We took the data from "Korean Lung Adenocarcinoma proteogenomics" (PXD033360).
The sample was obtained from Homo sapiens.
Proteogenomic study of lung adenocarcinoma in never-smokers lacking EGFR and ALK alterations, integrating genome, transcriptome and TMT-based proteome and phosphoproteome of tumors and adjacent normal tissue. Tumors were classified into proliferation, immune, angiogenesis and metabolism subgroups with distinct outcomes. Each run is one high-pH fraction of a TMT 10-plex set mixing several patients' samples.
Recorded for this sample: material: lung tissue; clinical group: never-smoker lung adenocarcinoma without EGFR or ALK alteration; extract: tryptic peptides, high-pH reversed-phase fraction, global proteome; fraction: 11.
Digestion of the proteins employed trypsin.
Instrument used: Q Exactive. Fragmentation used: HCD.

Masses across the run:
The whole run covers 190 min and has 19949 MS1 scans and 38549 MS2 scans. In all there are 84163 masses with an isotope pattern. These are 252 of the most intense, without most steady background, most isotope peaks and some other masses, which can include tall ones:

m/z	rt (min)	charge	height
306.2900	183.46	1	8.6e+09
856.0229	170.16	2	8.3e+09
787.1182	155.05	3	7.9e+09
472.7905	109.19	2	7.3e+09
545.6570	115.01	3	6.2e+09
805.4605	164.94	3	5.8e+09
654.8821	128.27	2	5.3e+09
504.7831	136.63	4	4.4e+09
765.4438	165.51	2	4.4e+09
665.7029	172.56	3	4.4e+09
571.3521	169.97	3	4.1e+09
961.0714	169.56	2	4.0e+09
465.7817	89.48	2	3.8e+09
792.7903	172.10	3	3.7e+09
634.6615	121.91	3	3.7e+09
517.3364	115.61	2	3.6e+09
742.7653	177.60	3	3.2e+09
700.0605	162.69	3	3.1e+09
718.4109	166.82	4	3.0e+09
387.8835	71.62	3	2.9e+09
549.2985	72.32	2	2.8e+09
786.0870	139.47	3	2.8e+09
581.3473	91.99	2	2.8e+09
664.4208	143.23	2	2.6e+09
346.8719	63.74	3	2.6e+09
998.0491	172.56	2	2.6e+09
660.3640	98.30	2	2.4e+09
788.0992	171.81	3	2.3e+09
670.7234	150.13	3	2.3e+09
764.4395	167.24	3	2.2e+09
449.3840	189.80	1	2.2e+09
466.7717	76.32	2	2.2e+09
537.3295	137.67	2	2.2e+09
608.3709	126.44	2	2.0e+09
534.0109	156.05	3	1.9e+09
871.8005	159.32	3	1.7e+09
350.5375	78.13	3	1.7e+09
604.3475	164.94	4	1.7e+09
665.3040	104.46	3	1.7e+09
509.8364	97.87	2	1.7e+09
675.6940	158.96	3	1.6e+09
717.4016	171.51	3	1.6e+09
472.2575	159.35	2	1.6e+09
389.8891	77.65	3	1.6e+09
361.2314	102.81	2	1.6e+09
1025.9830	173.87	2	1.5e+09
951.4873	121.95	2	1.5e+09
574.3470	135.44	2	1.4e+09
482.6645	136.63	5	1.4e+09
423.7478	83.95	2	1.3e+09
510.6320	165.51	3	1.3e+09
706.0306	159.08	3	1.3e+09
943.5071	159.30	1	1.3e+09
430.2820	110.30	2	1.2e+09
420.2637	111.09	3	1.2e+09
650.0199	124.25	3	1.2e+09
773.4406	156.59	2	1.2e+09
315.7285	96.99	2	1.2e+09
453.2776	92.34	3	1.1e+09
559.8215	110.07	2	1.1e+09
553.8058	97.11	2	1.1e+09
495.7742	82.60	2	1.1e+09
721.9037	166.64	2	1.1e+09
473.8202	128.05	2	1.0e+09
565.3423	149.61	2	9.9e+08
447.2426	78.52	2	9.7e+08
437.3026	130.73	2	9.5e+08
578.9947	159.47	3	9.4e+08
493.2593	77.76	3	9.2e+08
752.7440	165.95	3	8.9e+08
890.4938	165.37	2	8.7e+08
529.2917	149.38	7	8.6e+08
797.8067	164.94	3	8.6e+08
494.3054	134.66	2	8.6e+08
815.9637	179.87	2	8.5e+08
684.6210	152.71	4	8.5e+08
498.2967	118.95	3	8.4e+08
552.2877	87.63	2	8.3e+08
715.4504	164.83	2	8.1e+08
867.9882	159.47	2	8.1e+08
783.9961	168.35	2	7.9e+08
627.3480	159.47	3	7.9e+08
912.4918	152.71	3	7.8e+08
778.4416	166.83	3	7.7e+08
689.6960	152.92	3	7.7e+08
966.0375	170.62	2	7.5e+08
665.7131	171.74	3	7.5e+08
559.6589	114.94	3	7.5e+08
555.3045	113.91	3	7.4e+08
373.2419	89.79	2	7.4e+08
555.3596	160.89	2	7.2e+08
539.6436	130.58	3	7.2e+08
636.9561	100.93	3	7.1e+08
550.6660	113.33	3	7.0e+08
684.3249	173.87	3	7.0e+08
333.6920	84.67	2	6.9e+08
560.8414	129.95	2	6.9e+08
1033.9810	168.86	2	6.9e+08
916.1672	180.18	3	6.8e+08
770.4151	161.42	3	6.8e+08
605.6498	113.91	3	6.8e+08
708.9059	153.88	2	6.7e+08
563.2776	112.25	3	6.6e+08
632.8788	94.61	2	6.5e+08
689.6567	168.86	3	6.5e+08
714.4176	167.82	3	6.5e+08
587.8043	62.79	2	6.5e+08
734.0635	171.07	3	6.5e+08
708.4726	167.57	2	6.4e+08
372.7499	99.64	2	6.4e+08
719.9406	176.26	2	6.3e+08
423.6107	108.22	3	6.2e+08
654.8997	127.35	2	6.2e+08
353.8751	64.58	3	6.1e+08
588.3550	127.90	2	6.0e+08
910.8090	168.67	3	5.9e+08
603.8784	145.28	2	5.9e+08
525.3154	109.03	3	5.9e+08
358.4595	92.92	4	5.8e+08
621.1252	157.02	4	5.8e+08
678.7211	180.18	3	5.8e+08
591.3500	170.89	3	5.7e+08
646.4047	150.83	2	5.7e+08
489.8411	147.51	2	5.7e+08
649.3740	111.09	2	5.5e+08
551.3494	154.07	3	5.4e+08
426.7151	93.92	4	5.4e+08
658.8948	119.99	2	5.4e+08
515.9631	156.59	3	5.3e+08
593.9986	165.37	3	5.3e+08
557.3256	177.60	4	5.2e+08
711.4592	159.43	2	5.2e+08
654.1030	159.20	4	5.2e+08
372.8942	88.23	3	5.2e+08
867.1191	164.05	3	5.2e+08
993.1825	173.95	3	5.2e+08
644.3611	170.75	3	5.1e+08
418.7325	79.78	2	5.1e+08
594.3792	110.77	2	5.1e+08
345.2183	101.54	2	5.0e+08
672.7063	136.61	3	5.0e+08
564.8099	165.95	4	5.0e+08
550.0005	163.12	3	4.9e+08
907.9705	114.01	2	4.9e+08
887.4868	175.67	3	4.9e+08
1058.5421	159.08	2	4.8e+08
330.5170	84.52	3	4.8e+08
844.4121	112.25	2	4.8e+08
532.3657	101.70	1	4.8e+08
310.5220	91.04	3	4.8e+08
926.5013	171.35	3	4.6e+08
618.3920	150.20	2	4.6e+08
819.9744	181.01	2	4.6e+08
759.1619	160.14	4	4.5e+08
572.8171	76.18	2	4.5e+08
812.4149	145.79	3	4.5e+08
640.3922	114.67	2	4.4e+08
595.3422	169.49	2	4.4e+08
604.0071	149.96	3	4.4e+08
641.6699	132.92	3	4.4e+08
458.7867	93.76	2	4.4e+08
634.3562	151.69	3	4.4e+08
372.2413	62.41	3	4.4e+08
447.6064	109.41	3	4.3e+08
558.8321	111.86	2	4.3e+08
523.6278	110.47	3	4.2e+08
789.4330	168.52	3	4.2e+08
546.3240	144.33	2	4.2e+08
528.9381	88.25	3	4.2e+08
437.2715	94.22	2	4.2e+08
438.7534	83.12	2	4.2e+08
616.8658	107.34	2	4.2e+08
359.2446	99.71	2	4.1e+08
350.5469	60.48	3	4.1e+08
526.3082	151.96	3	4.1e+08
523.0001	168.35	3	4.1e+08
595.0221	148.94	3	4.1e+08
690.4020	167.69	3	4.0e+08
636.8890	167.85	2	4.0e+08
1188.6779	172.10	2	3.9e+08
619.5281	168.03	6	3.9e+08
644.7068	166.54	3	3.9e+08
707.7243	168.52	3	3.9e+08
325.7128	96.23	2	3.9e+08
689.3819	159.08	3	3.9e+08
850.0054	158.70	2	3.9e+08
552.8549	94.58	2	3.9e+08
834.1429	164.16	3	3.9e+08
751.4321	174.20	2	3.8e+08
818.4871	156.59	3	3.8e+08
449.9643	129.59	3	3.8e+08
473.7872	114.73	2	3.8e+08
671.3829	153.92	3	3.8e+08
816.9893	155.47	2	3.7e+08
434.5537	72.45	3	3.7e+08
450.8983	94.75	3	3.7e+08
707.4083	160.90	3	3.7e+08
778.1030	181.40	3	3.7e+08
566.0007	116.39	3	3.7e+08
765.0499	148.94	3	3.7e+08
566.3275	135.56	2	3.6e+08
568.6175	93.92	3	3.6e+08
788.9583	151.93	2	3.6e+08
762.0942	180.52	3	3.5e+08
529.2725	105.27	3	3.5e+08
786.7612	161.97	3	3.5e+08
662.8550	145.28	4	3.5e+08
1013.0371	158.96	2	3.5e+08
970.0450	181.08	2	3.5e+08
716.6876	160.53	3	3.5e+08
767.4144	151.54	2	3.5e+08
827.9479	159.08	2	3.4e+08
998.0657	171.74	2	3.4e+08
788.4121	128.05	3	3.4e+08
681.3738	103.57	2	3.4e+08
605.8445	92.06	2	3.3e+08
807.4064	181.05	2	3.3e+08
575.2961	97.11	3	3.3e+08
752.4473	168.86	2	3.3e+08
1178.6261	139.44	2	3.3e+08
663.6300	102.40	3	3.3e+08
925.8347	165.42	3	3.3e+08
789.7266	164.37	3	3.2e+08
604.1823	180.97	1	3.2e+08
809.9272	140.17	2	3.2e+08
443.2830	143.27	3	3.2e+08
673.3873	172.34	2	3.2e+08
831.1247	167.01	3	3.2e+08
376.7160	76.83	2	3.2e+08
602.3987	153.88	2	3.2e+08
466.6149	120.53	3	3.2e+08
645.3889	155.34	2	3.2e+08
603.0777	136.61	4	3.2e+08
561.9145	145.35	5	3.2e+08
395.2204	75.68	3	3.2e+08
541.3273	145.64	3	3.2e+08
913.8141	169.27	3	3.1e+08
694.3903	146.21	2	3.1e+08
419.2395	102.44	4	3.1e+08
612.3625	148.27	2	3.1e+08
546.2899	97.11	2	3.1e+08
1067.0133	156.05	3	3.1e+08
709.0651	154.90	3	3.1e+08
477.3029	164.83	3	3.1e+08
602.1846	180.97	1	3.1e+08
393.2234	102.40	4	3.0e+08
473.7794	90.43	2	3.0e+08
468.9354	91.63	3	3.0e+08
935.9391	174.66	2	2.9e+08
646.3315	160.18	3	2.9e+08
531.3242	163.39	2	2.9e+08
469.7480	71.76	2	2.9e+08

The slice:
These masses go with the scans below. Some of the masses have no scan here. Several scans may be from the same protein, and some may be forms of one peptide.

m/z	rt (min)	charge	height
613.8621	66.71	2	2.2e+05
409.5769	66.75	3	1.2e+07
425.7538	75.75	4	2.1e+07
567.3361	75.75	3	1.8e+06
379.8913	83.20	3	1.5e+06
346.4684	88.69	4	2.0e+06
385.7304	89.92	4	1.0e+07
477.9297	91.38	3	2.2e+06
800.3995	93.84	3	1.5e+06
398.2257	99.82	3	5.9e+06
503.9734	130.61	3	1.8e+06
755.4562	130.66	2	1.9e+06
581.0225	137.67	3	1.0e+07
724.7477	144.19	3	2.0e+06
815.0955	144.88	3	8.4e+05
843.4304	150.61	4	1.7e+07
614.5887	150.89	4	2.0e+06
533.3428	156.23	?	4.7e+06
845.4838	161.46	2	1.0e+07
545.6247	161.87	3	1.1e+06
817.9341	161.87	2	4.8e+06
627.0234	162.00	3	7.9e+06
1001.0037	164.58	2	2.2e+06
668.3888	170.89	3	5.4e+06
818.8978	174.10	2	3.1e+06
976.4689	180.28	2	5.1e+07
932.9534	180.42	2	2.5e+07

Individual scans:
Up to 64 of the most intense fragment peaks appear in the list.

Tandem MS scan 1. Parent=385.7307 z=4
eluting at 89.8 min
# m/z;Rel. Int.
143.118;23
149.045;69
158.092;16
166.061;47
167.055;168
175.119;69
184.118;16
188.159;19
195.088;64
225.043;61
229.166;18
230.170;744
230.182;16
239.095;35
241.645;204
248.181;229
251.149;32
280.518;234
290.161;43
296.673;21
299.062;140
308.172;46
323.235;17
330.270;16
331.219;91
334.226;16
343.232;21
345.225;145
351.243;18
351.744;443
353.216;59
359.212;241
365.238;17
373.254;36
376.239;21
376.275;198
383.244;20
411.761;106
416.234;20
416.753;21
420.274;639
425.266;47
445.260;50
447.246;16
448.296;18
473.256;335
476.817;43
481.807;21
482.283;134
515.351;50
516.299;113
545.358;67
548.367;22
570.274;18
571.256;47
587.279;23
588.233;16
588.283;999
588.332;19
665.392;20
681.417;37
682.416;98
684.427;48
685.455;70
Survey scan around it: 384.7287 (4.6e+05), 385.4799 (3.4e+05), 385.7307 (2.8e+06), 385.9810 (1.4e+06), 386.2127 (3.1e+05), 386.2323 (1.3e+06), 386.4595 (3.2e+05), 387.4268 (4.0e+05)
Interpretation: [TMT6plex]-ENDIHGLRK[TMT6plex]
Match confidence: high, 99%
Fragment matches:
* 195.09 = HG internal
* 230.17 = cleaved tag
* 251.15 = IH internal
* 280.52 = y5^3
* 308.17 = IHG internal
* 323.24 = y3^2
* 331.22 = a1
* 343.23 = y4-17^2
* 351.74 = y4^2
* 359.21 = b1
* 376.28 = y1
* 411.76 = y5-17^2
* 420.27 = y5^2
* 445.26 = a2
* 473.26 = b2
* 476.82 = y6^2
* 515.35 = y2-17
* 570.27 = b3-18
* 571.26 = b3-17
* 588.28 = b3
* 685.46 = y4-17

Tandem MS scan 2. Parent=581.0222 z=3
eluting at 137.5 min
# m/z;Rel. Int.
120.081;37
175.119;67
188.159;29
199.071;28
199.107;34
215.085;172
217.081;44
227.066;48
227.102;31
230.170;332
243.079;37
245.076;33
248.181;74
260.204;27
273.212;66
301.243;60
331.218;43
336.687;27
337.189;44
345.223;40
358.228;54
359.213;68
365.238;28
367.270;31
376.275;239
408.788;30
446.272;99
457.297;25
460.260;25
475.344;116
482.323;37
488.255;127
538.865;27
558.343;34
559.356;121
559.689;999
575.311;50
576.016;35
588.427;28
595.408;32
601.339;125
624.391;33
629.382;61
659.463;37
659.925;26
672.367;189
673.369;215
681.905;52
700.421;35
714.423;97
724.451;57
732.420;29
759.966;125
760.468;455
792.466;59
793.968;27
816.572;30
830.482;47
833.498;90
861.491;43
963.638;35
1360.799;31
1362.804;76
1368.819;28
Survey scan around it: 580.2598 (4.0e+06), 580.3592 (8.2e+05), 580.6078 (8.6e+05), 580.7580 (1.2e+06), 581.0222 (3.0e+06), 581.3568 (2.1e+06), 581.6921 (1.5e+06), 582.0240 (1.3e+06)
Interpretation: [TMT6plex]-EELLFM[Oxidation]K[TMT6plex]K[TMT6plex]
Match confidence: high, 99%
Fragment matches:
* 120.08 = Imm-F
* 230.17 = cleaved tag
* 331.22 = a1
* 359.21 = b1
* 367.27 = y2^2
* 376.28 = y1
* 460.26 = a2
* 488.26 = b2
* 559.69 = precursor-64^3
* 601.34 = b3
* 714.42 = b4
* 816.57 = y3-64
* 833.50 = a5
* 861.49 = b5
* 963.64 = y4-64

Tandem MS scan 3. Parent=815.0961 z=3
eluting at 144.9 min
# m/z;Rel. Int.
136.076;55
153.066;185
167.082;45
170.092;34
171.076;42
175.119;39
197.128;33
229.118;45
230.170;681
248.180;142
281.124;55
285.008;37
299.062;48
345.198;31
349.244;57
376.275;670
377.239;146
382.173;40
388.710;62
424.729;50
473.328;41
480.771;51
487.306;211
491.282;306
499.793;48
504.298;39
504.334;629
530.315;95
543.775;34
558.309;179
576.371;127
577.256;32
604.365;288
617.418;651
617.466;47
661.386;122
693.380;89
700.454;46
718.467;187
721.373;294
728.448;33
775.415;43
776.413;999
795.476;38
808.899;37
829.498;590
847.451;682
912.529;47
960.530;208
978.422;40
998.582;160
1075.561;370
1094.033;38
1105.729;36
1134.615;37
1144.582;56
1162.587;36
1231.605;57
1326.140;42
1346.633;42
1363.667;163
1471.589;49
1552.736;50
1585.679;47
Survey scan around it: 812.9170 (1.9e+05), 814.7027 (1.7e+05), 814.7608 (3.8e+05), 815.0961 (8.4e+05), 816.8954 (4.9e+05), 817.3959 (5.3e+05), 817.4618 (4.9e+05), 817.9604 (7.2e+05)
Interpretation: [TMT6plex]-FNLGDALDSSNSM[Oxidation]QTIQK[TMT6plex]
Match confidence: fairly high, 90%
Fragment matches:
* 229.12 = LD internal
* 230.17 = cleaved tag
* 349.24 = a1
* 376.28 = y1
* 377.24 = b1
* 487.31 = y2-17
* 491.28 = b2
* 504.33 = y2
* 576.37 = a3
* 604.37 = b3
* 617.42 = y3
* 661.39 = b4
* 700.45 = y4-18
* 718.47 = y4
* 776.41 = b5
* 829.50 = y5-17
* 847.45 = b6
* 960.53 = b7
* 1075.56 = b8
* 1144.58 = b9-18
* 1162.59 = b9
* 1231.61 = b10-18
* 1346.63 = b11-17
* 1363.67 = b11

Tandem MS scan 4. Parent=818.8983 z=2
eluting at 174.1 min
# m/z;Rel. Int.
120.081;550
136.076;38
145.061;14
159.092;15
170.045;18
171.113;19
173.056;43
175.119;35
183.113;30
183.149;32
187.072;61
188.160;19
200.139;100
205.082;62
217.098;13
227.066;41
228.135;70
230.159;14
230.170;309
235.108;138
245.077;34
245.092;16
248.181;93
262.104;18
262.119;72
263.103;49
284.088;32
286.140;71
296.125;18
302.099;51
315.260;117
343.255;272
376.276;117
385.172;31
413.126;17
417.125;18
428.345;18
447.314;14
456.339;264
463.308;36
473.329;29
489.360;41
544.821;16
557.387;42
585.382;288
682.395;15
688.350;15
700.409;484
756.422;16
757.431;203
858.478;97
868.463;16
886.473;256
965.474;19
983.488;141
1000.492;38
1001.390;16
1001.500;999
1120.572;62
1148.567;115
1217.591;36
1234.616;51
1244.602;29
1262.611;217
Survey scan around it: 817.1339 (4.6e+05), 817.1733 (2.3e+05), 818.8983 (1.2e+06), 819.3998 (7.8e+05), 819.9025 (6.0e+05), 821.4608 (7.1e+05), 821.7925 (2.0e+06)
Interpretation: [TMT6plex]-LLEDGEDFNLGDA
Match confidence: high, 99%
Fragment matches:
* 120.08 = Imm-F
* 145.06 = DG-28 internal
* 171.11 = LG internal
* 173.06 = DG internal
* 187.07 = y2-18
* 200.14 = NL-28 internal
* 205.08 = y2
* 227.07 = ED-18 internal
* 228.14 = NL internal
* 230.17 = cleaved tag
* 235.11 = DF-28 internal
* 245.08 = ED internal
* 262.10 = y3
* 262.12 = FN internal
* 263.10 = DF internal
* 284.09 = EDG-18 internal
* 286.14 = LGD internal
* 302.10 = EDG internal
* 315.26 = a1
* 343.26 = b1
* 417.13 = DGED internal
* 428.35 = a2
* 456.34 = b2
* 557.39 = a3
* 585.38 = b3
* 682.40 = b4-18
* 700.41 = b4
* 757.43 = b5
* 858.48 = a6
* 868.46 = b6-18
* 886.47 = b6
* 983.49 = b7-18
* 1001.50 = b7
* 1120.57 = a8
* 1148.57 = b8
* 1234.62 = a9
* 1244.60 = b9-18
* 1262.61 = b9

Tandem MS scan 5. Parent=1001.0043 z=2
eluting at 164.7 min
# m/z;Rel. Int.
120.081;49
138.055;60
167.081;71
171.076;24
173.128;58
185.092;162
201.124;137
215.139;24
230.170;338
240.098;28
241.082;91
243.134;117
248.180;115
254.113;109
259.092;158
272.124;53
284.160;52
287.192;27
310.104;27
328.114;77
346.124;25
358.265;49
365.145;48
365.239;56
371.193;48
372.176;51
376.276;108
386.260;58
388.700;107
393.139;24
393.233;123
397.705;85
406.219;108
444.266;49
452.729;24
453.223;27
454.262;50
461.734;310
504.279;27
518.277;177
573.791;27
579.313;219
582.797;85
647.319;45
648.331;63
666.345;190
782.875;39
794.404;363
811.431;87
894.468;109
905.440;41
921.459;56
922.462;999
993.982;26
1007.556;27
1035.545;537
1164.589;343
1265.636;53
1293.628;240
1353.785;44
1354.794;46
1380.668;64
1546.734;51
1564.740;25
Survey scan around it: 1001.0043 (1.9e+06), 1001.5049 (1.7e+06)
Interpretation: [TMT6plex]-YWSQQIEESTTVVTT
Match confidence: high, 98%
Fragment matches:
* 173.13 = TV-28 internal
* 201.12 = TV internal
* 215.14 = IE-28 internal
* 230.17 = cleaved tag
* 241.08 = EE-18 internal
* 243.13 = IE internal
* 259.09 = EE internal
* 328.11 = EES-18 internal
* 346.12 = EES internal
* 365.24 = a1
* 371.19 = QIE internal
* 372.18 = IEE internal
* 393.23 = b1
* 579.31 = b2
* 648.33 = b3-18
* 666.35 = b3
* 794.40 = b4
* 894.47 = a5
* 905.44 = b5-17
* 922.46 = b5
* 1007.56 = a6
* 1035.55 = b6
* 1164.59 = b7
* 1265.64 = a8
* 1293.63 = b8
* 1380.67 = b9
* 1564.74 = b11-18

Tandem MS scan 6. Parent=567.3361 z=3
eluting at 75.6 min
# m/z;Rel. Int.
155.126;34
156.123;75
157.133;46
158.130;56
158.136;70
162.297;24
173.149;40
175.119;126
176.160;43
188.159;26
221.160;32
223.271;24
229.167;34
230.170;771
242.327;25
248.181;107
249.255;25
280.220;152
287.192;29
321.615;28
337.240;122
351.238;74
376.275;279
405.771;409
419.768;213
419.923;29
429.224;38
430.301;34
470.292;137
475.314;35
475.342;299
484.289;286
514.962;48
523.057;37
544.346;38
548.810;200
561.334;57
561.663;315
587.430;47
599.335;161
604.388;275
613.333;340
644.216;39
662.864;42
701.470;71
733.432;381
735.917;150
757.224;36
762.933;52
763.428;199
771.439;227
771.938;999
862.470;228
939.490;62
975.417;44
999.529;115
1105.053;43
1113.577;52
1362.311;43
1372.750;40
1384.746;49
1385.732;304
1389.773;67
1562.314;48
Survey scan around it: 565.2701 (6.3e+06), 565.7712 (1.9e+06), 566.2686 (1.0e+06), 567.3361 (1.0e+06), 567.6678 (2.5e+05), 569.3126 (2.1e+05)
Interpretation: [TMT6plex]-K[TMT6plex]NHEEEVK[TMT6plex]
Match confidence: high, 99%
Fragment matches:
* 230.17 = cleaved tag
* 351.24 = b2^2
* 376.28 = y1
* 419.77 = b3^2
* 475.34 = y2
* 484.29 = b4^2
* 548.81 = b5^2
* 561.33 = precursor-18^3
* 561.66 = precursor-17^3
* 587.43 = b1
* 604.39 = y3
* 613.33 = b6^2
* 662.86 = b7^2
* 701.47 = b2
* 733.43 = y4
* 862.47 = y5
* 999.53 = y6
* 1113.58 = y7

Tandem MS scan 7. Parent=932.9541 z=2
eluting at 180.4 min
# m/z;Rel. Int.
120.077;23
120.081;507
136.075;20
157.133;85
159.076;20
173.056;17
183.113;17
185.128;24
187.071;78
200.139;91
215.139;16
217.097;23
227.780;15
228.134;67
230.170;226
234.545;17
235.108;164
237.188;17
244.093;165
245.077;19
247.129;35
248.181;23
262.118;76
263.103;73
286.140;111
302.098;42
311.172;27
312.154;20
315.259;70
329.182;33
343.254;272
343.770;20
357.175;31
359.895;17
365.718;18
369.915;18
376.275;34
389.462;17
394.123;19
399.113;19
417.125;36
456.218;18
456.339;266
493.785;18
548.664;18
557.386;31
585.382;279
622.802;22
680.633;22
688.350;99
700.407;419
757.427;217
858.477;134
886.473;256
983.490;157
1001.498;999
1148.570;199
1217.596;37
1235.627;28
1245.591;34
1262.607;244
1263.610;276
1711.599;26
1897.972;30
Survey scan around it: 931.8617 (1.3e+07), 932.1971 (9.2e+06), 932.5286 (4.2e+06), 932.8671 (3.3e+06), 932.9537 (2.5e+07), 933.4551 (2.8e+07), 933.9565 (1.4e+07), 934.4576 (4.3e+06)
Against scan 4, the neutral mass is about 228.11 Da heavier. Recurring here: scan 4's b2, b3, b4, b5, b6, b7, b8 and b9.
Interpretation: [TMT6plex]-LLEDGEDFNLGDALD
Match confidence: high, 99%
Fragment matches:
* 120.08 = Imm-F
* 157.13 = AL-28 internal
* 159.08 = GE-28 internal
* 173.06 = DG internal
* 185.13 = AL internal
* 187.07 = GE internal
* 200.14 = NL-28 internal
* 228.13 = NL internal
* 230.17 = cleaved tag
* 235.11 = DF-28 internal
* 244.09 = GDA internal
* 245.08 = ED internal
* 247.13 = y2
* 262.12 = FN internal
* 263.10 = DF internal
* 286.14 = LGD internal
* 302.10 = EDG internal
* 315.26 = a1
* 343.25 = b1
* 357.18 = LGDA internal
* 417.13 = DGED internal
* 456.34 = b2
* 557.39 = a3
* 585.38 = b3
* 700.41 = b4
* 757.43 = b5
* 858.48 = a6
* 886.47 = b6
* 983.49 = b7-18
* 1001.50 = b7
* 1148.57 = b8
* 1245.59 = b9-17
* 1262.61 = b9
* 1263.61 = b9 iso1

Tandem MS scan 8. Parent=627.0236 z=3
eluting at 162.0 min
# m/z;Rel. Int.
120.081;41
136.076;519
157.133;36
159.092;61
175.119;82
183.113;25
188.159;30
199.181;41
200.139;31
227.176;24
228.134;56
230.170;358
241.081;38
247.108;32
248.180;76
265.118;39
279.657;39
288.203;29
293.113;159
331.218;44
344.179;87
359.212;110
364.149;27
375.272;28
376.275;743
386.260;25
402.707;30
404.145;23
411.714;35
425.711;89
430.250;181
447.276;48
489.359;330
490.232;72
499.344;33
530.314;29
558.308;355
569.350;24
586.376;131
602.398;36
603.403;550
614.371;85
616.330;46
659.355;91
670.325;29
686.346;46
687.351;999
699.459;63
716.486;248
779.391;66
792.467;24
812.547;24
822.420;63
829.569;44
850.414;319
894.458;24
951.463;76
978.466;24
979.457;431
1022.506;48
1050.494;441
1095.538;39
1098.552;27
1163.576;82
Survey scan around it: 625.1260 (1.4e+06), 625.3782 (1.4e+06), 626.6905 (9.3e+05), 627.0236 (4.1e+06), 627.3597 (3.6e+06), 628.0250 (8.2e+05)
Interpretation: [TMT6plex]-Q[Deamidated]AQEYEALLNIK[TMT6plex]
Match confidence: high, 99%
Fragment matches:
* 136.08 = Imm-Y
* 199.18 = LL-28 internal
* 200.14 = LN-28 internal
* 227.18 = LL internal
* 228.13 = LN internal
* 230.17 = cleaved tag
* 265.12 = EY-28 internal
* 293.11 = EY internal
* 331.22 = a1
* 359.21 = b1
* 364.15 = YEA internal
* 376.28 = y1
* 430.25 = b2
* 489.36 = y2
* 530.31 = a3
* 558.31 = b3
* 586.38 = y3-17
* 603.40 = y3
* 659.36 = a4
* 670.33 = b4-17
* 687.35 = b4
* 699.46 = y4-17
* 716.49 = y4
* 812.55 = y5-17
* 822.42 = a5
* 829.57 = y5
* 850.41 = b5
* 951.46 = a6
* 979.46 = b6
* 1050.49 = b7
* 1163.58 = b8

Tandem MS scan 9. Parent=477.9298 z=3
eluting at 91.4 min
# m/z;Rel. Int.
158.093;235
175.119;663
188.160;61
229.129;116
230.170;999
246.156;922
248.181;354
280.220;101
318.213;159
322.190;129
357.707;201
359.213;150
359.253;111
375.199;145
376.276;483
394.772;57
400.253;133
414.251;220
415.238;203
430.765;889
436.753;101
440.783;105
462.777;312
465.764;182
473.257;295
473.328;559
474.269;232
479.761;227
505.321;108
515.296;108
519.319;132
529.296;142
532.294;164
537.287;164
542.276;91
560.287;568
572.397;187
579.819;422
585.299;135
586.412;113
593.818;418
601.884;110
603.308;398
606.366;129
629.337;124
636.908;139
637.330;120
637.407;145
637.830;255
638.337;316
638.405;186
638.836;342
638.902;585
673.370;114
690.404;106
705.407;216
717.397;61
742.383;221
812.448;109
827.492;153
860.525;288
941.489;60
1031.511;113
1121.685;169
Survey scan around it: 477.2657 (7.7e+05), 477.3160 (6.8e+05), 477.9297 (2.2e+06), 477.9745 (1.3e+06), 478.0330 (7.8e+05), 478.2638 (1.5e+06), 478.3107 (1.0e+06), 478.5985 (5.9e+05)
Interpretation: [TMT6plex]-ENSLREVEAR
Match confidence: high, 99%
Fragment matches:
* 158.09 = y1-17
* 175.12 = y1
* 229.13 = y2-17
* 230.17 = cleaved tag
* 246.16 = y2
* 359.21 = b1
* 375.20 = y3
* 415.24 = b5^2
* 436.75 = y7^2
* 473.26 = b2
* 474.27 = y4
* 479.76 = b6^2
* 529.30 = b7^2
* 532.29 = a3
* 537.29 = y9^2
* 542.28 = b3-18
* 560.29 = b3
* 585.30 = y5-18
* 593.82 = b8^2
* 603.31 = y5
* 629.34 = b9^2
* 673.37 = b4
* 742.38 = y6-17
* 812.45 = b5-17
* 941.49 = b6-17

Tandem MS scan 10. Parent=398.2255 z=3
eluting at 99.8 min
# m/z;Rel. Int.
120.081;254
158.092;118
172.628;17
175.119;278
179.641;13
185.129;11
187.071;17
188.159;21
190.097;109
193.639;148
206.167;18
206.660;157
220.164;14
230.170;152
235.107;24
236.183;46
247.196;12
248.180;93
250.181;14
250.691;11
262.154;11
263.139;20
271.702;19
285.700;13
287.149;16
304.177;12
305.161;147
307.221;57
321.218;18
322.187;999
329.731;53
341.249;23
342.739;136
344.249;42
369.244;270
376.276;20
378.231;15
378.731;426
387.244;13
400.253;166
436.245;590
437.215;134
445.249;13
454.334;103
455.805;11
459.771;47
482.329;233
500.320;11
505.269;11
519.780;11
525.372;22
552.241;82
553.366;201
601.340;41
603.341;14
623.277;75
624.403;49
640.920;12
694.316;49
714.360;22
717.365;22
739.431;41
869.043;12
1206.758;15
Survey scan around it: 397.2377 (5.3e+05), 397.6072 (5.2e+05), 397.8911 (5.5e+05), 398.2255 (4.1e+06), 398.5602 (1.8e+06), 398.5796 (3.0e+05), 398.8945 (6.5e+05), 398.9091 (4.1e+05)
Interpretation: [TMT6plex]-RLAADDFR
Match confidence: high, 99%
Fragment matches:
* 120.08 = Imm-F
* 158.09 = y1-17
* 175.12 = y1
* 185.13 = LA internal
* 187.07 = AD internal
* 193.64 = b1^2
* 230.17 = cleaved tag
* 250.18 = b2^2
* 285.70 = b3^2
* 304.18 = y2-18
* 305.16 = y2-17
* 321.22 = b4^2
* 322.19 = y2
* 378.73 = b5^2
* 436.25 = b6^2
* 437.22 = y3
* 482.33 = b2-17
* 552.24 = y4
* 553.37 = b3-17
* 623.28 = y5
* 624.40 = b4-17
* 694.32 = y6
* 739.43 = b5-17

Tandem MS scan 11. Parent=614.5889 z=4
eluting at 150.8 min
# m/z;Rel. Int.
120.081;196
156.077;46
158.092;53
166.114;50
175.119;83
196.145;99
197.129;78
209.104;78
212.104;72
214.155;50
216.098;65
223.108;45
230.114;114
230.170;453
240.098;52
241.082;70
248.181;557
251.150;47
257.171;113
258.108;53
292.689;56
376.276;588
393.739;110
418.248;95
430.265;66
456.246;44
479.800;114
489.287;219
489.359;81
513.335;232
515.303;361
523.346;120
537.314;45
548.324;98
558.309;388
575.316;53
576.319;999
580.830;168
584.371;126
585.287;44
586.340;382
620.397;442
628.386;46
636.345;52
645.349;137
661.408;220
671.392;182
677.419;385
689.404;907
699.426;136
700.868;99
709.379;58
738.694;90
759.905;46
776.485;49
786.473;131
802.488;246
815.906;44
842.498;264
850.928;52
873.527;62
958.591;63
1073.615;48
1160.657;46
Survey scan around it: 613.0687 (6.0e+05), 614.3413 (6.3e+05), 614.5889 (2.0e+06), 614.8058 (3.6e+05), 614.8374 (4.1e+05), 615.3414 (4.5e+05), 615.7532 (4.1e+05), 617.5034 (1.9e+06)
Interpretation: [TMT6plex]-STASLLATQESDVM[Oxidation]VGPFK[TMT6plex]
Match confidence: fairly high, 90%
Fragment matches:
* 120.08 = Imm-F
* 212.10 = TQ-18 internal
* 230.11 = TQ internal
* 230.17 = cleaved tag
* 240.10 = QE-18 internal
* 258.11 = QE internal
* 376.28 = y1
* 418.25 = b2
* 489.29 = b3
* 523.35 = y2
* 548.32 = a4
* 558.31 = b4-18
* 576.32 = b4
* 620.40 = y3
* 661.41 = a5
* 671.39 = b5-18
* 677.42 = y4
* 689.40 = b5
* 776.49 = y5
* 802.49 = b6
* 873.53 = b7
* 958.59 = y7-64
* 1073.62 = y8-64
* 1160.66 = y9-64

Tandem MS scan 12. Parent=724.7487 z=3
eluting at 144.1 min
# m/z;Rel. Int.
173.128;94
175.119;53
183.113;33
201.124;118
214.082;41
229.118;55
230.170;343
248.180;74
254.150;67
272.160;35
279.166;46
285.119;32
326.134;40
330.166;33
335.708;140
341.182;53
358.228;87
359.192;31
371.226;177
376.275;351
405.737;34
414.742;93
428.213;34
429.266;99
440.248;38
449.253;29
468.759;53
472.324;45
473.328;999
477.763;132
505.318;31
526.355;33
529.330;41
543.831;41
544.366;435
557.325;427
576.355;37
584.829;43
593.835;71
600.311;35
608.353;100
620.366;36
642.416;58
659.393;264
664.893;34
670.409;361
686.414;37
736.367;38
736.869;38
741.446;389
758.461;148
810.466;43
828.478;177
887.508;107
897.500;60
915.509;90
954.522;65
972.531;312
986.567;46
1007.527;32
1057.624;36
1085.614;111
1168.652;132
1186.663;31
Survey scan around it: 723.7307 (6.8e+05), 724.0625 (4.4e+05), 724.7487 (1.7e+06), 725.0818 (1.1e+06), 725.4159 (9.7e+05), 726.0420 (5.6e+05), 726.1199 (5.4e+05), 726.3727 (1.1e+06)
Interpretation: [TMT6plex]-QAQIASSGLTVEVDAPK[TMT6plex]
Match confidence: high, 99%
Fragment matches:
* 173.13 = TV-28 internal
* 183.11 = TV-18 internal
* 201.12 = TV internal
* 229.12 = VE internal
* 230.17 = cleaved tag
* 254.15 = IAS-18 internal
* 272.16 = IAS internal
* 330.17 = TVE internal
* 358.23 = b1
* 359.19 = IASS internal
* 371.23 = GLTV internal
* 376.28 = y1
* 429.27 = b2
* 473.33 = y2
* 526.36 = y3-18
* 529.33 = a3
* 544.37 = y3
* 557.33 = b3
* 620.37 = y10-18^2
* 642.42 = a4
* 659.39 = y4
* 670.41 = b4
* 741.45 = b5
* 758.46 = y5
* 810.47 = b6-18
* 828.48 = b6
* 887.51 = y6
* 897.50 = b7-18
* 915.51 = b7
* 954.52 = b8-18
* 972.53 = b8
* 986.57 = y7
* 1057.62 = a9
* 1085.61 = b9
* 1168.65 = b10-18
* 1186.66 = b10

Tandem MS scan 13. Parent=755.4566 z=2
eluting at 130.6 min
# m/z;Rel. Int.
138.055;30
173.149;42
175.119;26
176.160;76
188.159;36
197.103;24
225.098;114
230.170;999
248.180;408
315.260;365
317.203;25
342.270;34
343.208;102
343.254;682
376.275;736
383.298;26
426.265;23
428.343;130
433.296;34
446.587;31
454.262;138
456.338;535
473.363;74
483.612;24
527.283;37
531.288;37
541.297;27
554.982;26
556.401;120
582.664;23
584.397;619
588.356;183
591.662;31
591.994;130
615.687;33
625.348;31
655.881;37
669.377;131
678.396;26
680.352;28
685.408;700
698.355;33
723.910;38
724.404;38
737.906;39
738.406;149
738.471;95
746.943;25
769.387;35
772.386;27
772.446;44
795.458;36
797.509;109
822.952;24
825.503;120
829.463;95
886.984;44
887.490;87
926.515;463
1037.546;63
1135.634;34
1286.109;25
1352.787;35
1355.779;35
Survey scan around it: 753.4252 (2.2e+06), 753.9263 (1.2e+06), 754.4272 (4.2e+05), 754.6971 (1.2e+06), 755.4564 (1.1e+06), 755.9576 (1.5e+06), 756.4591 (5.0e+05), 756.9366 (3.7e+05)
Interpretation: [TMT6plex]-LLQPGSPPDK[TMT6plex]
Match confidence: high, 99%
Fragment matches:
* 230.17 = cleaved tag
* 315.26 = a1
* 343.25 = b1
* 376.28 = y1
* 428.34 = a2
* 456.34 = b2
* 556.40 = a3
* 584.40 = b3
* 588.36 = y3
* 685.41 = y4
* 738.47 = b5
* 746.94 = precursor-17^2
* 772.45 = y5
* 797.51 = a6
* 825.50 = b6
* 829.46 = y6
* 926.52 = y7
* 1037.55 = y8-17

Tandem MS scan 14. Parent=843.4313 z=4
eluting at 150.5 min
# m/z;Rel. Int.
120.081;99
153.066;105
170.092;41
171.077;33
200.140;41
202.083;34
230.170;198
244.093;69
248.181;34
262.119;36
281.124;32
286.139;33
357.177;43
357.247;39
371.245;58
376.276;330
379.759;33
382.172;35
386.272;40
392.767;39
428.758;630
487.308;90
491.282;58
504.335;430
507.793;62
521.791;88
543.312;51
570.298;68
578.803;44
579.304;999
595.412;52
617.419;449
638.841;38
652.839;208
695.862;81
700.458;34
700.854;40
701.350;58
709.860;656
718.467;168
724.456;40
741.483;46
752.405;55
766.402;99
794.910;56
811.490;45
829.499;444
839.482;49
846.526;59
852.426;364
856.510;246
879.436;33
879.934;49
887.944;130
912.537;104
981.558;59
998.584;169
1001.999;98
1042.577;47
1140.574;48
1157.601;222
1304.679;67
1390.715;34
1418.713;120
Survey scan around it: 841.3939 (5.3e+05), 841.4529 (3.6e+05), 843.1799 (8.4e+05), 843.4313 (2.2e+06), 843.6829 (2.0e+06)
Against scan 3, the neutral mass is about 927.43 Da heavier. Shared peaks include that scan's y1, y2, y3 and y4. Moved by the same mass: scan 3's b1 to 1304.68 (b9 here), b2 to 1418.71 (b10 here).
Interpretation: [TMT6plex]-RLLEDGEDFNLGDALDSSNSM[Oxidation]QTIQK[TMT6plex]
Match confidence: fairly high, 90%
Fragment matches:
* 120.08 = Imm-F
* 202.08 = SN internal
* 230.17 = cleaved tag
* 244.09 = GDA internal
* 262.12 = FN internal
* 286.14 = LGD internal
* 357.18 = LGDA internal
* 371.25 = b4^2
* 376.28 = y1
* 386.27 = b1
* 428.76 = b5^2
* 487.31 = y2-17
* 504.34 = y2
* 521.79 = b7^2
* 570.30 = b8-18^2
* 579.30 = b8^2
* 595.41 = b3-17
* 617.42 = y3
* 652.84 = b9^2
* 700.46 = y4-18
* 700.85 = b10-18^2
* 701.35 = b10-17^2
* 709.86 = b10^2
* 718.47 = y4
* 724.46 = b4-17
* 741.48 = b4
* 766.40 = b11^2
* 794.91 = b12^2
* 829.50 = y5-17
* 839.48 = b5-17
* 846.53 = y5
* 852.43 = b13^2
* 856.51 = b5
* 879.44 = b14-17^2
* 879.93 = b14-17^2 iso1
* 887.94 = b14^2
* 1002.00 = b16^2
* 1042.58 = b7
* 1140.57 = b8-17
* 1157.60 = b8
* 1304.68 = b9
* 1390.72 = a10
* 1418.71 = b10

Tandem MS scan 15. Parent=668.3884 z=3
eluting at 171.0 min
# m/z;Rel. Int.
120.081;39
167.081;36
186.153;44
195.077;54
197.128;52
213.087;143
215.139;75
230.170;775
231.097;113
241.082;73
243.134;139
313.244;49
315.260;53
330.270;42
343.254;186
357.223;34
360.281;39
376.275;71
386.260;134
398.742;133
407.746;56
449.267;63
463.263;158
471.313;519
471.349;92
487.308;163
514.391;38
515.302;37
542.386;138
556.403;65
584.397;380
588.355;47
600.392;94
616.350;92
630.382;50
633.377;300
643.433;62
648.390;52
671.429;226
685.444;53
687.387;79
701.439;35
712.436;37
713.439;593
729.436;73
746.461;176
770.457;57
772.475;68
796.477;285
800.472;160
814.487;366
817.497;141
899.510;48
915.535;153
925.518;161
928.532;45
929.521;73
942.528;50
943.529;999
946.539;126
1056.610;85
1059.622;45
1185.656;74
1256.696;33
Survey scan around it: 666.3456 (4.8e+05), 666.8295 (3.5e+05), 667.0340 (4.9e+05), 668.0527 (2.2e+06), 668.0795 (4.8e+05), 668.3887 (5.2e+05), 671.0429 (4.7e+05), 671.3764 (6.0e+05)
Interpretation: [TMT6plex]-LQLETEIEALK[TMT6plex]EE
Match confidence: fairly high, 90%
Fragment matches:
* 213.09 = ET-18 internal
* 215.14 = LE-28 internal
* 230.17 = cleaved tag
* 231.10 = ET internal
* 243.13 = LE internal
* 315.26 = a1
* 343.25 = b1
* 471.31 = b2
* 471.35 = LK[TMT6plex] internal
* 487.31 = K[TMT6plex]E internal
* 542.39 = ALK[TMT6plex] internal
* 556.40 = a3
* 584.40 = b3
* 600.39 = LK[TMT6plex]E internal
* 616.35 = y3-18
* 671.43 = EALK[TMT6plex] internal
* 685.44 = a4
* 713.44 = b4
* 729.44 = y4-18
* 796.48 = b5-18
* 800.47 = y5-18
* 814.49 = b5
* 915.54 = a6
* 925.52 = b6-18
* 929.52 = y6-18
* 943.53 = b6
* 1056.61 = b7
* 1185.66 = b8
* 1256.70 = b9

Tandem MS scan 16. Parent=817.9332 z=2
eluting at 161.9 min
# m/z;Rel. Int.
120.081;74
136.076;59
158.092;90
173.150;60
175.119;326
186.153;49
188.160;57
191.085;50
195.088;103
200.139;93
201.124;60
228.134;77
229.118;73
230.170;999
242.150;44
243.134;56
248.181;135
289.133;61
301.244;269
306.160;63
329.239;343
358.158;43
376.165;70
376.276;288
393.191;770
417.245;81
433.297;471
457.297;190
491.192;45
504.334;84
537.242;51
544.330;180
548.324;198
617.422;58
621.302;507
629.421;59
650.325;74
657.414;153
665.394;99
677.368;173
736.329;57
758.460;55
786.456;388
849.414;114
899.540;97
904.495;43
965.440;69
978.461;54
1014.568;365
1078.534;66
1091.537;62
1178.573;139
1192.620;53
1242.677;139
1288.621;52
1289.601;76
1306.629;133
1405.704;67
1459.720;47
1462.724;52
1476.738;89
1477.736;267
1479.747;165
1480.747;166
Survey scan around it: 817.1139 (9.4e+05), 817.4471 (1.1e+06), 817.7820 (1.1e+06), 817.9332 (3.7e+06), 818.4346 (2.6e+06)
Interpretation: [TMT6plex]-VQSLEIDLDSMR
Match confidence: high, 99%
Fragment matches:
* 158.09 = y1-17
* 175.12 = y1
* 201.12 = SL internal
* 229.12 = ID internal
* 230.17 = cleaved tag
* 243.13 = LE internal
* 289.13 = y2-17
* 301.24 = a1
* 306.16 = y2
* 329.24 = b1
* 376.17 = y3-17
* 393.19 = y3
* 457.30 = b2
* 491.19 = y4-17
* 544.33 = b3
* 621.30 = y5
* 629.42 = a4
* 657.41 = b4
* 736.33 = y6
* 758.46 = a5
* 786.46 = b5
* 849.41 = y7
* 899.54 = b6
* 978.46 = y8
* 1014.57 = b7
* 1091.54 = y9
* 1178.57 = y10
* 1242.68 = b9
* 1288.62 = y11-18
* 1289.60 = y11-17
* 1306.63 = y11

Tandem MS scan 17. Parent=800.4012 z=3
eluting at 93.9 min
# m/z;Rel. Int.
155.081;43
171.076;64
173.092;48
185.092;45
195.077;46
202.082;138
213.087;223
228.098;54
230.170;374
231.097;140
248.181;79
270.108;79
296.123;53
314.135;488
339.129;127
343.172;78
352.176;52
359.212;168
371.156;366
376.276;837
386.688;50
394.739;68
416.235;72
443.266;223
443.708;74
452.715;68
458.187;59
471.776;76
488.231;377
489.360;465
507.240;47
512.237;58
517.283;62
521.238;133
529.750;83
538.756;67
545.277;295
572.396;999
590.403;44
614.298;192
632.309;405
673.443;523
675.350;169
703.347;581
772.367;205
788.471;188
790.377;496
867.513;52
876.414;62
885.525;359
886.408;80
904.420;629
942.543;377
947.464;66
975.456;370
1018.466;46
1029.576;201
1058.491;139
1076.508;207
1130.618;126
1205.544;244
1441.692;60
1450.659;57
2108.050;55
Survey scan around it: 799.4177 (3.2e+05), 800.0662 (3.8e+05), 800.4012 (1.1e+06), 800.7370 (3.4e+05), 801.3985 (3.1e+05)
Interpretation: [TMT6plex]-EGESASNATETSGPDM[Oxidation]TIK[TMT6plex]
Match confidence: fairly high, 85%
Next best: [TMT6plex]-EGESASNATETSGP[Oxidation]DMTIK[TMT6plex] (very low, 5%)
Same sequence; the site is what is uncertain.
Fragment matches (first sequence):
* 155.08 = GP internal
* 173.09 = AT internal
* 185.09 = PD-28 internal
* 202.08 = SN internal
* 213.09 = PD internal
* 230.17 = cleaved tag
* 231.10 = TE internal
* 270.11 = GPD internal
* 359.21 = b1
* 376.28 = y1
* 416.24 = b2
* 489.36 = y2
* 517.28 = a3
* 545.28 = b3
* 572.40 = y3-18
* 590.40 = y3
* 614.30 = b4-18
* 632.31 = b4
* 673.44 = y4-64
* 675.35 = a5
* 703.35 = b5
* 772.37 = b6-18
* 788.47 = y5-64
* 790.38 = b6
* 885.53 = y6-64
* 886.41 = b7-18
* 904.42 = b7
* 942.54 = y7-64
* 947.46 = a8
* 975.46 = b8
* 1029.58 = y8-64
* 1058.49 = b9-18
* 1076.51 = b9
* 1130.62 = y9-64
* 1205.54 = b10
* 1450.66 = b13

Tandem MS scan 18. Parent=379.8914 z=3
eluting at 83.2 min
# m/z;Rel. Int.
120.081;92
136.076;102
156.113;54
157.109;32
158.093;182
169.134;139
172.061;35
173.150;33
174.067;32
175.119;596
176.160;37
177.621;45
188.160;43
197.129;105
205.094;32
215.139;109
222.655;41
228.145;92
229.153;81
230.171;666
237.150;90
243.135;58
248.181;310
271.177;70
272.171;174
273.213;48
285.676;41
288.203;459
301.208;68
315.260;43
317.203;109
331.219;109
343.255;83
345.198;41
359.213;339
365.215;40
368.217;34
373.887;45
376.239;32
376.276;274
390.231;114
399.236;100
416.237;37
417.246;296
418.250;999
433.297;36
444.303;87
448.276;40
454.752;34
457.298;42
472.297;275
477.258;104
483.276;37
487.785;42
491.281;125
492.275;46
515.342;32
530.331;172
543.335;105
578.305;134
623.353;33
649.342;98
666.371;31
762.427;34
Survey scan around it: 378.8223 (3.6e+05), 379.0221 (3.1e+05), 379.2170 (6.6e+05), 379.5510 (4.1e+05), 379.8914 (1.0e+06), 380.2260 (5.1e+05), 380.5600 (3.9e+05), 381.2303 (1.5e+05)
Interpretation: [TMT6plex]-EIATYRR
Match confidence: high, 98%
Fragment matches:
* 136.08 = Imm-Y
* 157.11 = y1-18
* 158.09 = y1-17
* 175.12 = y1
* 230.17 = cleaved tag
* 331.22 = y2
* 359.21 = b1
* 373.89 = precursor-18^3
* 390.23 = y6^2
* 444.30 = a2
* 472.30 = b2
* 477.26 = y3-17
* 515.34 = a3
* 543.34 = b3
* 578.31 = y4-17
* 649.34 = y5-17
* 666.37 = y5
* 762.43 = y6-17

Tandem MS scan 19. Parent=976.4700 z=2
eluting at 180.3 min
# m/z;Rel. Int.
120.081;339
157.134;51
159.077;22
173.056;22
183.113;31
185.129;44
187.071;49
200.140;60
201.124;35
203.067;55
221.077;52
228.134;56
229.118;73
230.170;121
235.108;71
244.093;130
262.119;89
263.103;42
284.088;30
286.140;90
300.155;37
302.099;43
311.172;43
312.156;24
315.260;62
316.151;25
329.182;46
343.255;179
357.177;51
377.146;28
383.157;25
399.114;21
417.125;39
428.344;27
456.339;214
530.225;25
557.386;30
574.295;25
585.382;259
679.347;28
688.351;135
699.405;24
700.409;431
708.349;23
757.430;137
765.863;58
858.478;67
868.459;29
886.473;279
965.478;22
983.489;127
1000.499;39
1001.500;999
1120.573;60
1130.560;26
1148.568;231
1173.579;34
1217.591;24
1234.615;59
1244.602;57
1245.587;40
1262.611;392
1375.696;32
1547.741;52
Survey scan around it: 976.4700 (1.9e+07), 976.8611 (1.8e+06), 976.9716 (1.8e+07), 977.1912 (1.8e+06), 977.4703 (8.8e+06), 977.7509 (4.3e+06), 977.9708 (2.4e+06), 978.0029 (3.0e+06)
Compared with scan 7, the neutral mass is about 87.03 Da heavier. Shared peaks include that scan's b2, b3, b4, b5, b6, b7, b8 and b9.
Interpretation: [TMT6plex]-LLEDGEDFNLGDALDS
Match confidence: high, 99%
Fragment matches:
* 120.08 = Imm-F
* 157.13 = AL-28 internal
* 159.08 = GE-28 internal
* 173.06 = DG internal
* 185.13 = AL internal
* 187.07 = GE internal
* 200.14 = NL-28 internal
* 201.12 = LD-28 internal
* 203.07 = y2-18
* 221.08 = y2
* 228.13 = NL internal
* 229.12 = LD internal
* 230.17 = cleaved tag
* 235.11 = DF-28 internal
* 244.09 = GDA internal
* 262.12 = FN internal
* 263.10 = DF internal
* 284.09 = EDG-18 internal
* 286.14 = LGD internal
* 300.16 = DAL internal
* 302.10 = EDG internal
* 315.26 = a1
* 316.15 = y3-18
* 343.26 = b1
* 357.18 = LGDA internal
* 377.15 = DFN internal
* 417.13 = DGED internal
* 428.34 = a2
* 456.34 = b2
* 557.39 = a3
* 585.38 = b3
* 700.41 = b4
* 757.43 = b5
* 858.48 = a6
* 868.46 = b6-18
* 886.47 = b6
* 983.49 = b7-18
* 1001.50 = b7
* 1120.57 = a8
* 1130.56 = b8-18
* 1148.57 = b8
* 1234.62 = a9
* 1244.60 = b9-18
* 1245.59 = b9-17
* 1262.61 = b9
* 1375.70 = b10
* 1547.74 = b12

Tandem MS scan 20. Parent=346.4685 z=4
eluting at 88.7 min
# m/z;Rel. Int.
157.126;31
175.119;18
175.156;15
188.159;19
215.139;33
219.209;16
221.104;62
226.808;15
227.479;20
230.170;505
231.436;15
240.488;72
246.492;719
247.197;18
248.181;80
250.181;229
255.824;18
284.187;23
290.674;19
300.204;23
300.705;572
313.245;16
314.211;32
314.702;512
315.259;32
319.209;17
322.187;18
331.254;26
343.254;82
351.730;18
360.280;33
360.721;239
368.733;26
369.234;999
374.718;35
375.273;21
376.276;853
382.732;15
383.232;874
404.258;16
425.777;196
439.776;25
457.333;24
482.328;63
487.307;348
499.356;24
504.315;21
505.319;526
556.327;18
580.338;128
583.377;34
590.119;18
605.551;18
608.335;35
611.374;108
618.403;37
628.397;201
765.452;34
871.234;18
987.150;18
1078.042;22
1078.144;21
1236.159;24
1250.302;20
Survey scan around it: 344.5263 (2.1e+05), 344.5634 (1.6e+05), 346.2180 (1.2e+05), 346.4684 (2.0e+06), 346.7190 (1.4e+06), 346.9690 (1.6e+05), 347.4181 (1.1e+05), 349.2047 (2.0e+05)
Interpretation: [TMT6plex]-IREHLEK[TMT6plex]
Match confidence: medium, 70%
Next best: [TMT6plex]-LREHIEK[TMT6plex] (very low, 25%)
These differ only by I and L, which have the same mass.
Fragment matches (first sequence):
* 230.17 = cleaved tag
* 250.18 = b2^2
* 255.82 = b4^3
* 314.70 = b3^2
* 315.26 = a1
* 343.25 = b1
* 374.72 = b4-17^2
* 376.28 = y1
* 383.23 = b4^2
* 439.78 = b5^2
* 482.33 = b2-17
* 487.31 = y2-18
* 499.36 = b2
* 505.32 = y2
* 611.37 = b3-17
* 618.40 = y3
* 628.40 = b3
* 765.45 = b4

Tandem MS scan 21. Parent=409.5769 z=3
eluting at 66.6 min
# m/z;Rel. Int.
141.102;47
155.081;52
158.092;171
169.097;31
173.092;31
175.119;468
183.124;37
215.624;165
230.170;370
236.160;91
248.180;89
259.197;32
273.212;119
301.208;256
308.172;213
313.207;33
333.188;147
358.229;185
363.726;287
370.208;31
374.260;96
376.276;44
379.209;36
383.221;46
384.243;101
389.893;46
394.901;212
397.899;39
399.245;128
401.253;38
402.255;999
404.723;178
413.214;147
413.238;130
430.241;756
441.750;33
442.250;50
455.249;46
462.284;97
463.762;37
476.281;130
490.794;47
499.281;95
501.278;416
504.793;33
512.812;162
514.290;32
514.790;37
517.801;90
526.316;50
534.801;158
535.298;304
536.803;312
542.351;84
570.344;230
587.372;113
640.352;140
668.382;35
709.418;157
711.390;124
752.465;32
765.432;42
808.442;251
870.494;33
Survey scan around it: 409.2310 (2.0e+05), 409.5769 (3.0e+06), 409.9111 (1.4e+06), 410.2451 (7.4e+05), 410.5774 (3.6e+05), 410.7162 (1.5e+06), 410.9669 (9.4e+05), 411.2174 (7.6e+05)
Interpretation: [TMT6plex]-ATPARAPGTR
Match confidence: high, 99%
Fragment matches:
* 141.10 = PA-28 internal
* 155.08 = PG internal
* 158.09 = y1-17
* 169.10 = PA internal
* 175.12 = y1
* 215.62 = y4^2
* 230.17 = cleaved tag
* 273.21 = a1
* 301.21 = b1
* 333.19 = y3
* 363.73 = b5^2
* 374.26 = a2
* 384.24 = b2-18
* 399.25 = b6^2
* 402.26 = b2
* 404.72 = y8-17^2
* 413.21 = y4-17
* 413.24 = y8^2
* 430.24 = y4
* 455.25 = y9-17^2
* 463.76 = y9^2
* 476.28 = b8^2
* 501.28 = y5
* 517.80 = b9-18^2
* 542.35 = a4
* 570.34 = b4
* 640.35 = y6-17
* 709.42 = b5-17
* 711.39 = y7-17
* 808.44 = y8-17

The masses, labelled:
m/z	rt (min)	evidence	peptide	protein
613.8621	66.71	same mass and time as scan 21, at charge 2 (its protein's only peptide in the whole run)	[TMT6plex]-ATPARAPGTR	MTX1 (rests on one peptide)
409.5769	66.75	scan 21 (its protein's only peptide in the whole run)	[TMT6plex]-ATPARAPGTR	MTX1 (rests on one peptide)
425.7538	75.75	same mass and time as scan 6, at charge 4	[TMT6plex]-K[TMT6plex]NHEEEVK[TMT6plex]	KRT18 (or a close relative)
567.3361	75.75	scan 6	[TMT6plex]-K[TMT6plex]NHEEEVK[TMT6plex]	KRT18 (or a close relative)
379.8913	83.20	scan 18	[TMT6plex]-EIATYRR	KRT18 (or a close relative)
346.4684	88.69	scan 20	[TMT6plex]-IREHLEK[TMT6plex] (I or L uncertain)	KRT18 (or a close relative)
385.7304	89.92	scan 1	[TMT6plex]-ENDIHGLRK[TMT6plex]	KRT18 (or a close relative)
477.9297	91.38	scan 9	[TMT6plex]-ENSLREVEAR	KRT18 (or a close relative)
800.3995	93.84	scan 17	[TMT6plex]-EGESASNATETSGPDM[Oxidation]TIK[TMT6plex] (site uncertain)	PALM2AKAP2
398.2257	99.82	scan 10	[TMT6plex]-RLAADDFR	KRT18 (or a close relative)
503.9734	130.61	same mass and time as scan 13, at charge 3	[TMT6plex]-LLQPGSPPDK[TMT6plex]	APEH
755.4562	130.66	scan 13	[TMT6plex]-LLQPGSPPDK[TMT6plex]	APEH
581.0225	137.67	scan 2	[TMT6plex]-EELLFM[Oxidation]K[TMT6plex]K[TMT6plex]	KRT18 (or a close relative)
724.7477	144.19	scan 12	[TMT6plex]-QAQIASSGLTVEVDAPK[TMT6plex]	KRT18 (or a close relative)
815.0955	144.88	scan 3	[TMT6plex]-FNLGDALDSSNSM[Oxidation]QTIQK[TMT6plex]	KRT18 (or a close relative)
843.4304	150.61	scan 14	[TMT6plex]-RLLEDGEDFNLGDALDSSNSM[Oxidation]QTIQK[TMT6plex]	KRT18 (or a close relative)
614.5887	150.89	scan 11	[TMT6plex]-STASLLATQESDVM[Oxidation]VGPFK[TMT6plex]	PALM2AKAP2
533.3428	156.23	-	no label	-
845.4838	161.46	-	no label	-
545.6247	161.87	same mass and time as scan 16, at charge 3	[TMT6plex]-VQSLEIDLDSMR	KRT18 (or a close relative)
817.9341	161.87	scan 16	[TMT6plex]-VQSLEIDLDSMR	KRT18 (or a close relative)
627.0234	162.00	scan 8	[TMT6plex]-Q[Deamidated]AQEYEALLNIK[TMT6plex]	KRT18 (or a close relative)
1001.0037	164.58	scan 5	[TMT6plex]-YWSQQIEESTTVVTT	KRT18 (or a close relative)
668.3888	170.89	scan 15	[TMT6plex]-LQLETEIEALK[TMT6plex]EE	KRT18 (or a close relative)
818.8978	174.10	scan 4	[TMT6plex]-LLEDGEDFNLGDA	KRT18 (or a close relative)
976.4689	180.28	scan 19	[TMT6plex]-LLEDGEDFNLGDALDS	KRT18 (or a close relative)
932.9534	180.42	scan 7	[TMT6plex]-LLEDGEDFNLGDALD	KRT18 (or a close relative)

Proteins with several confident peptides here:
- Scans 1, 2, 3, 4, 5, 6, 7, 8, 9, 10, 12, 14, 15, 16, 18, 19 and 20: 17 peptides of Keratin, type I cytoskeletal 18 (KRT18, P05783). These scans cover residues 112-118, 158-165, 179-187, 197-222, 225-241, 270-284, 303-314, 321-330, 359-370 and 376-407 of its 430 residues. 3 of the peptides could also come from a close relative.
- Scans 11 and 17: 2 peptides of PALM2-AKAP2 fusion protein (PALM2AKAP2, Q9Y2D5). These scans cover residues 176-194 and 923-941 of its 1103 residues.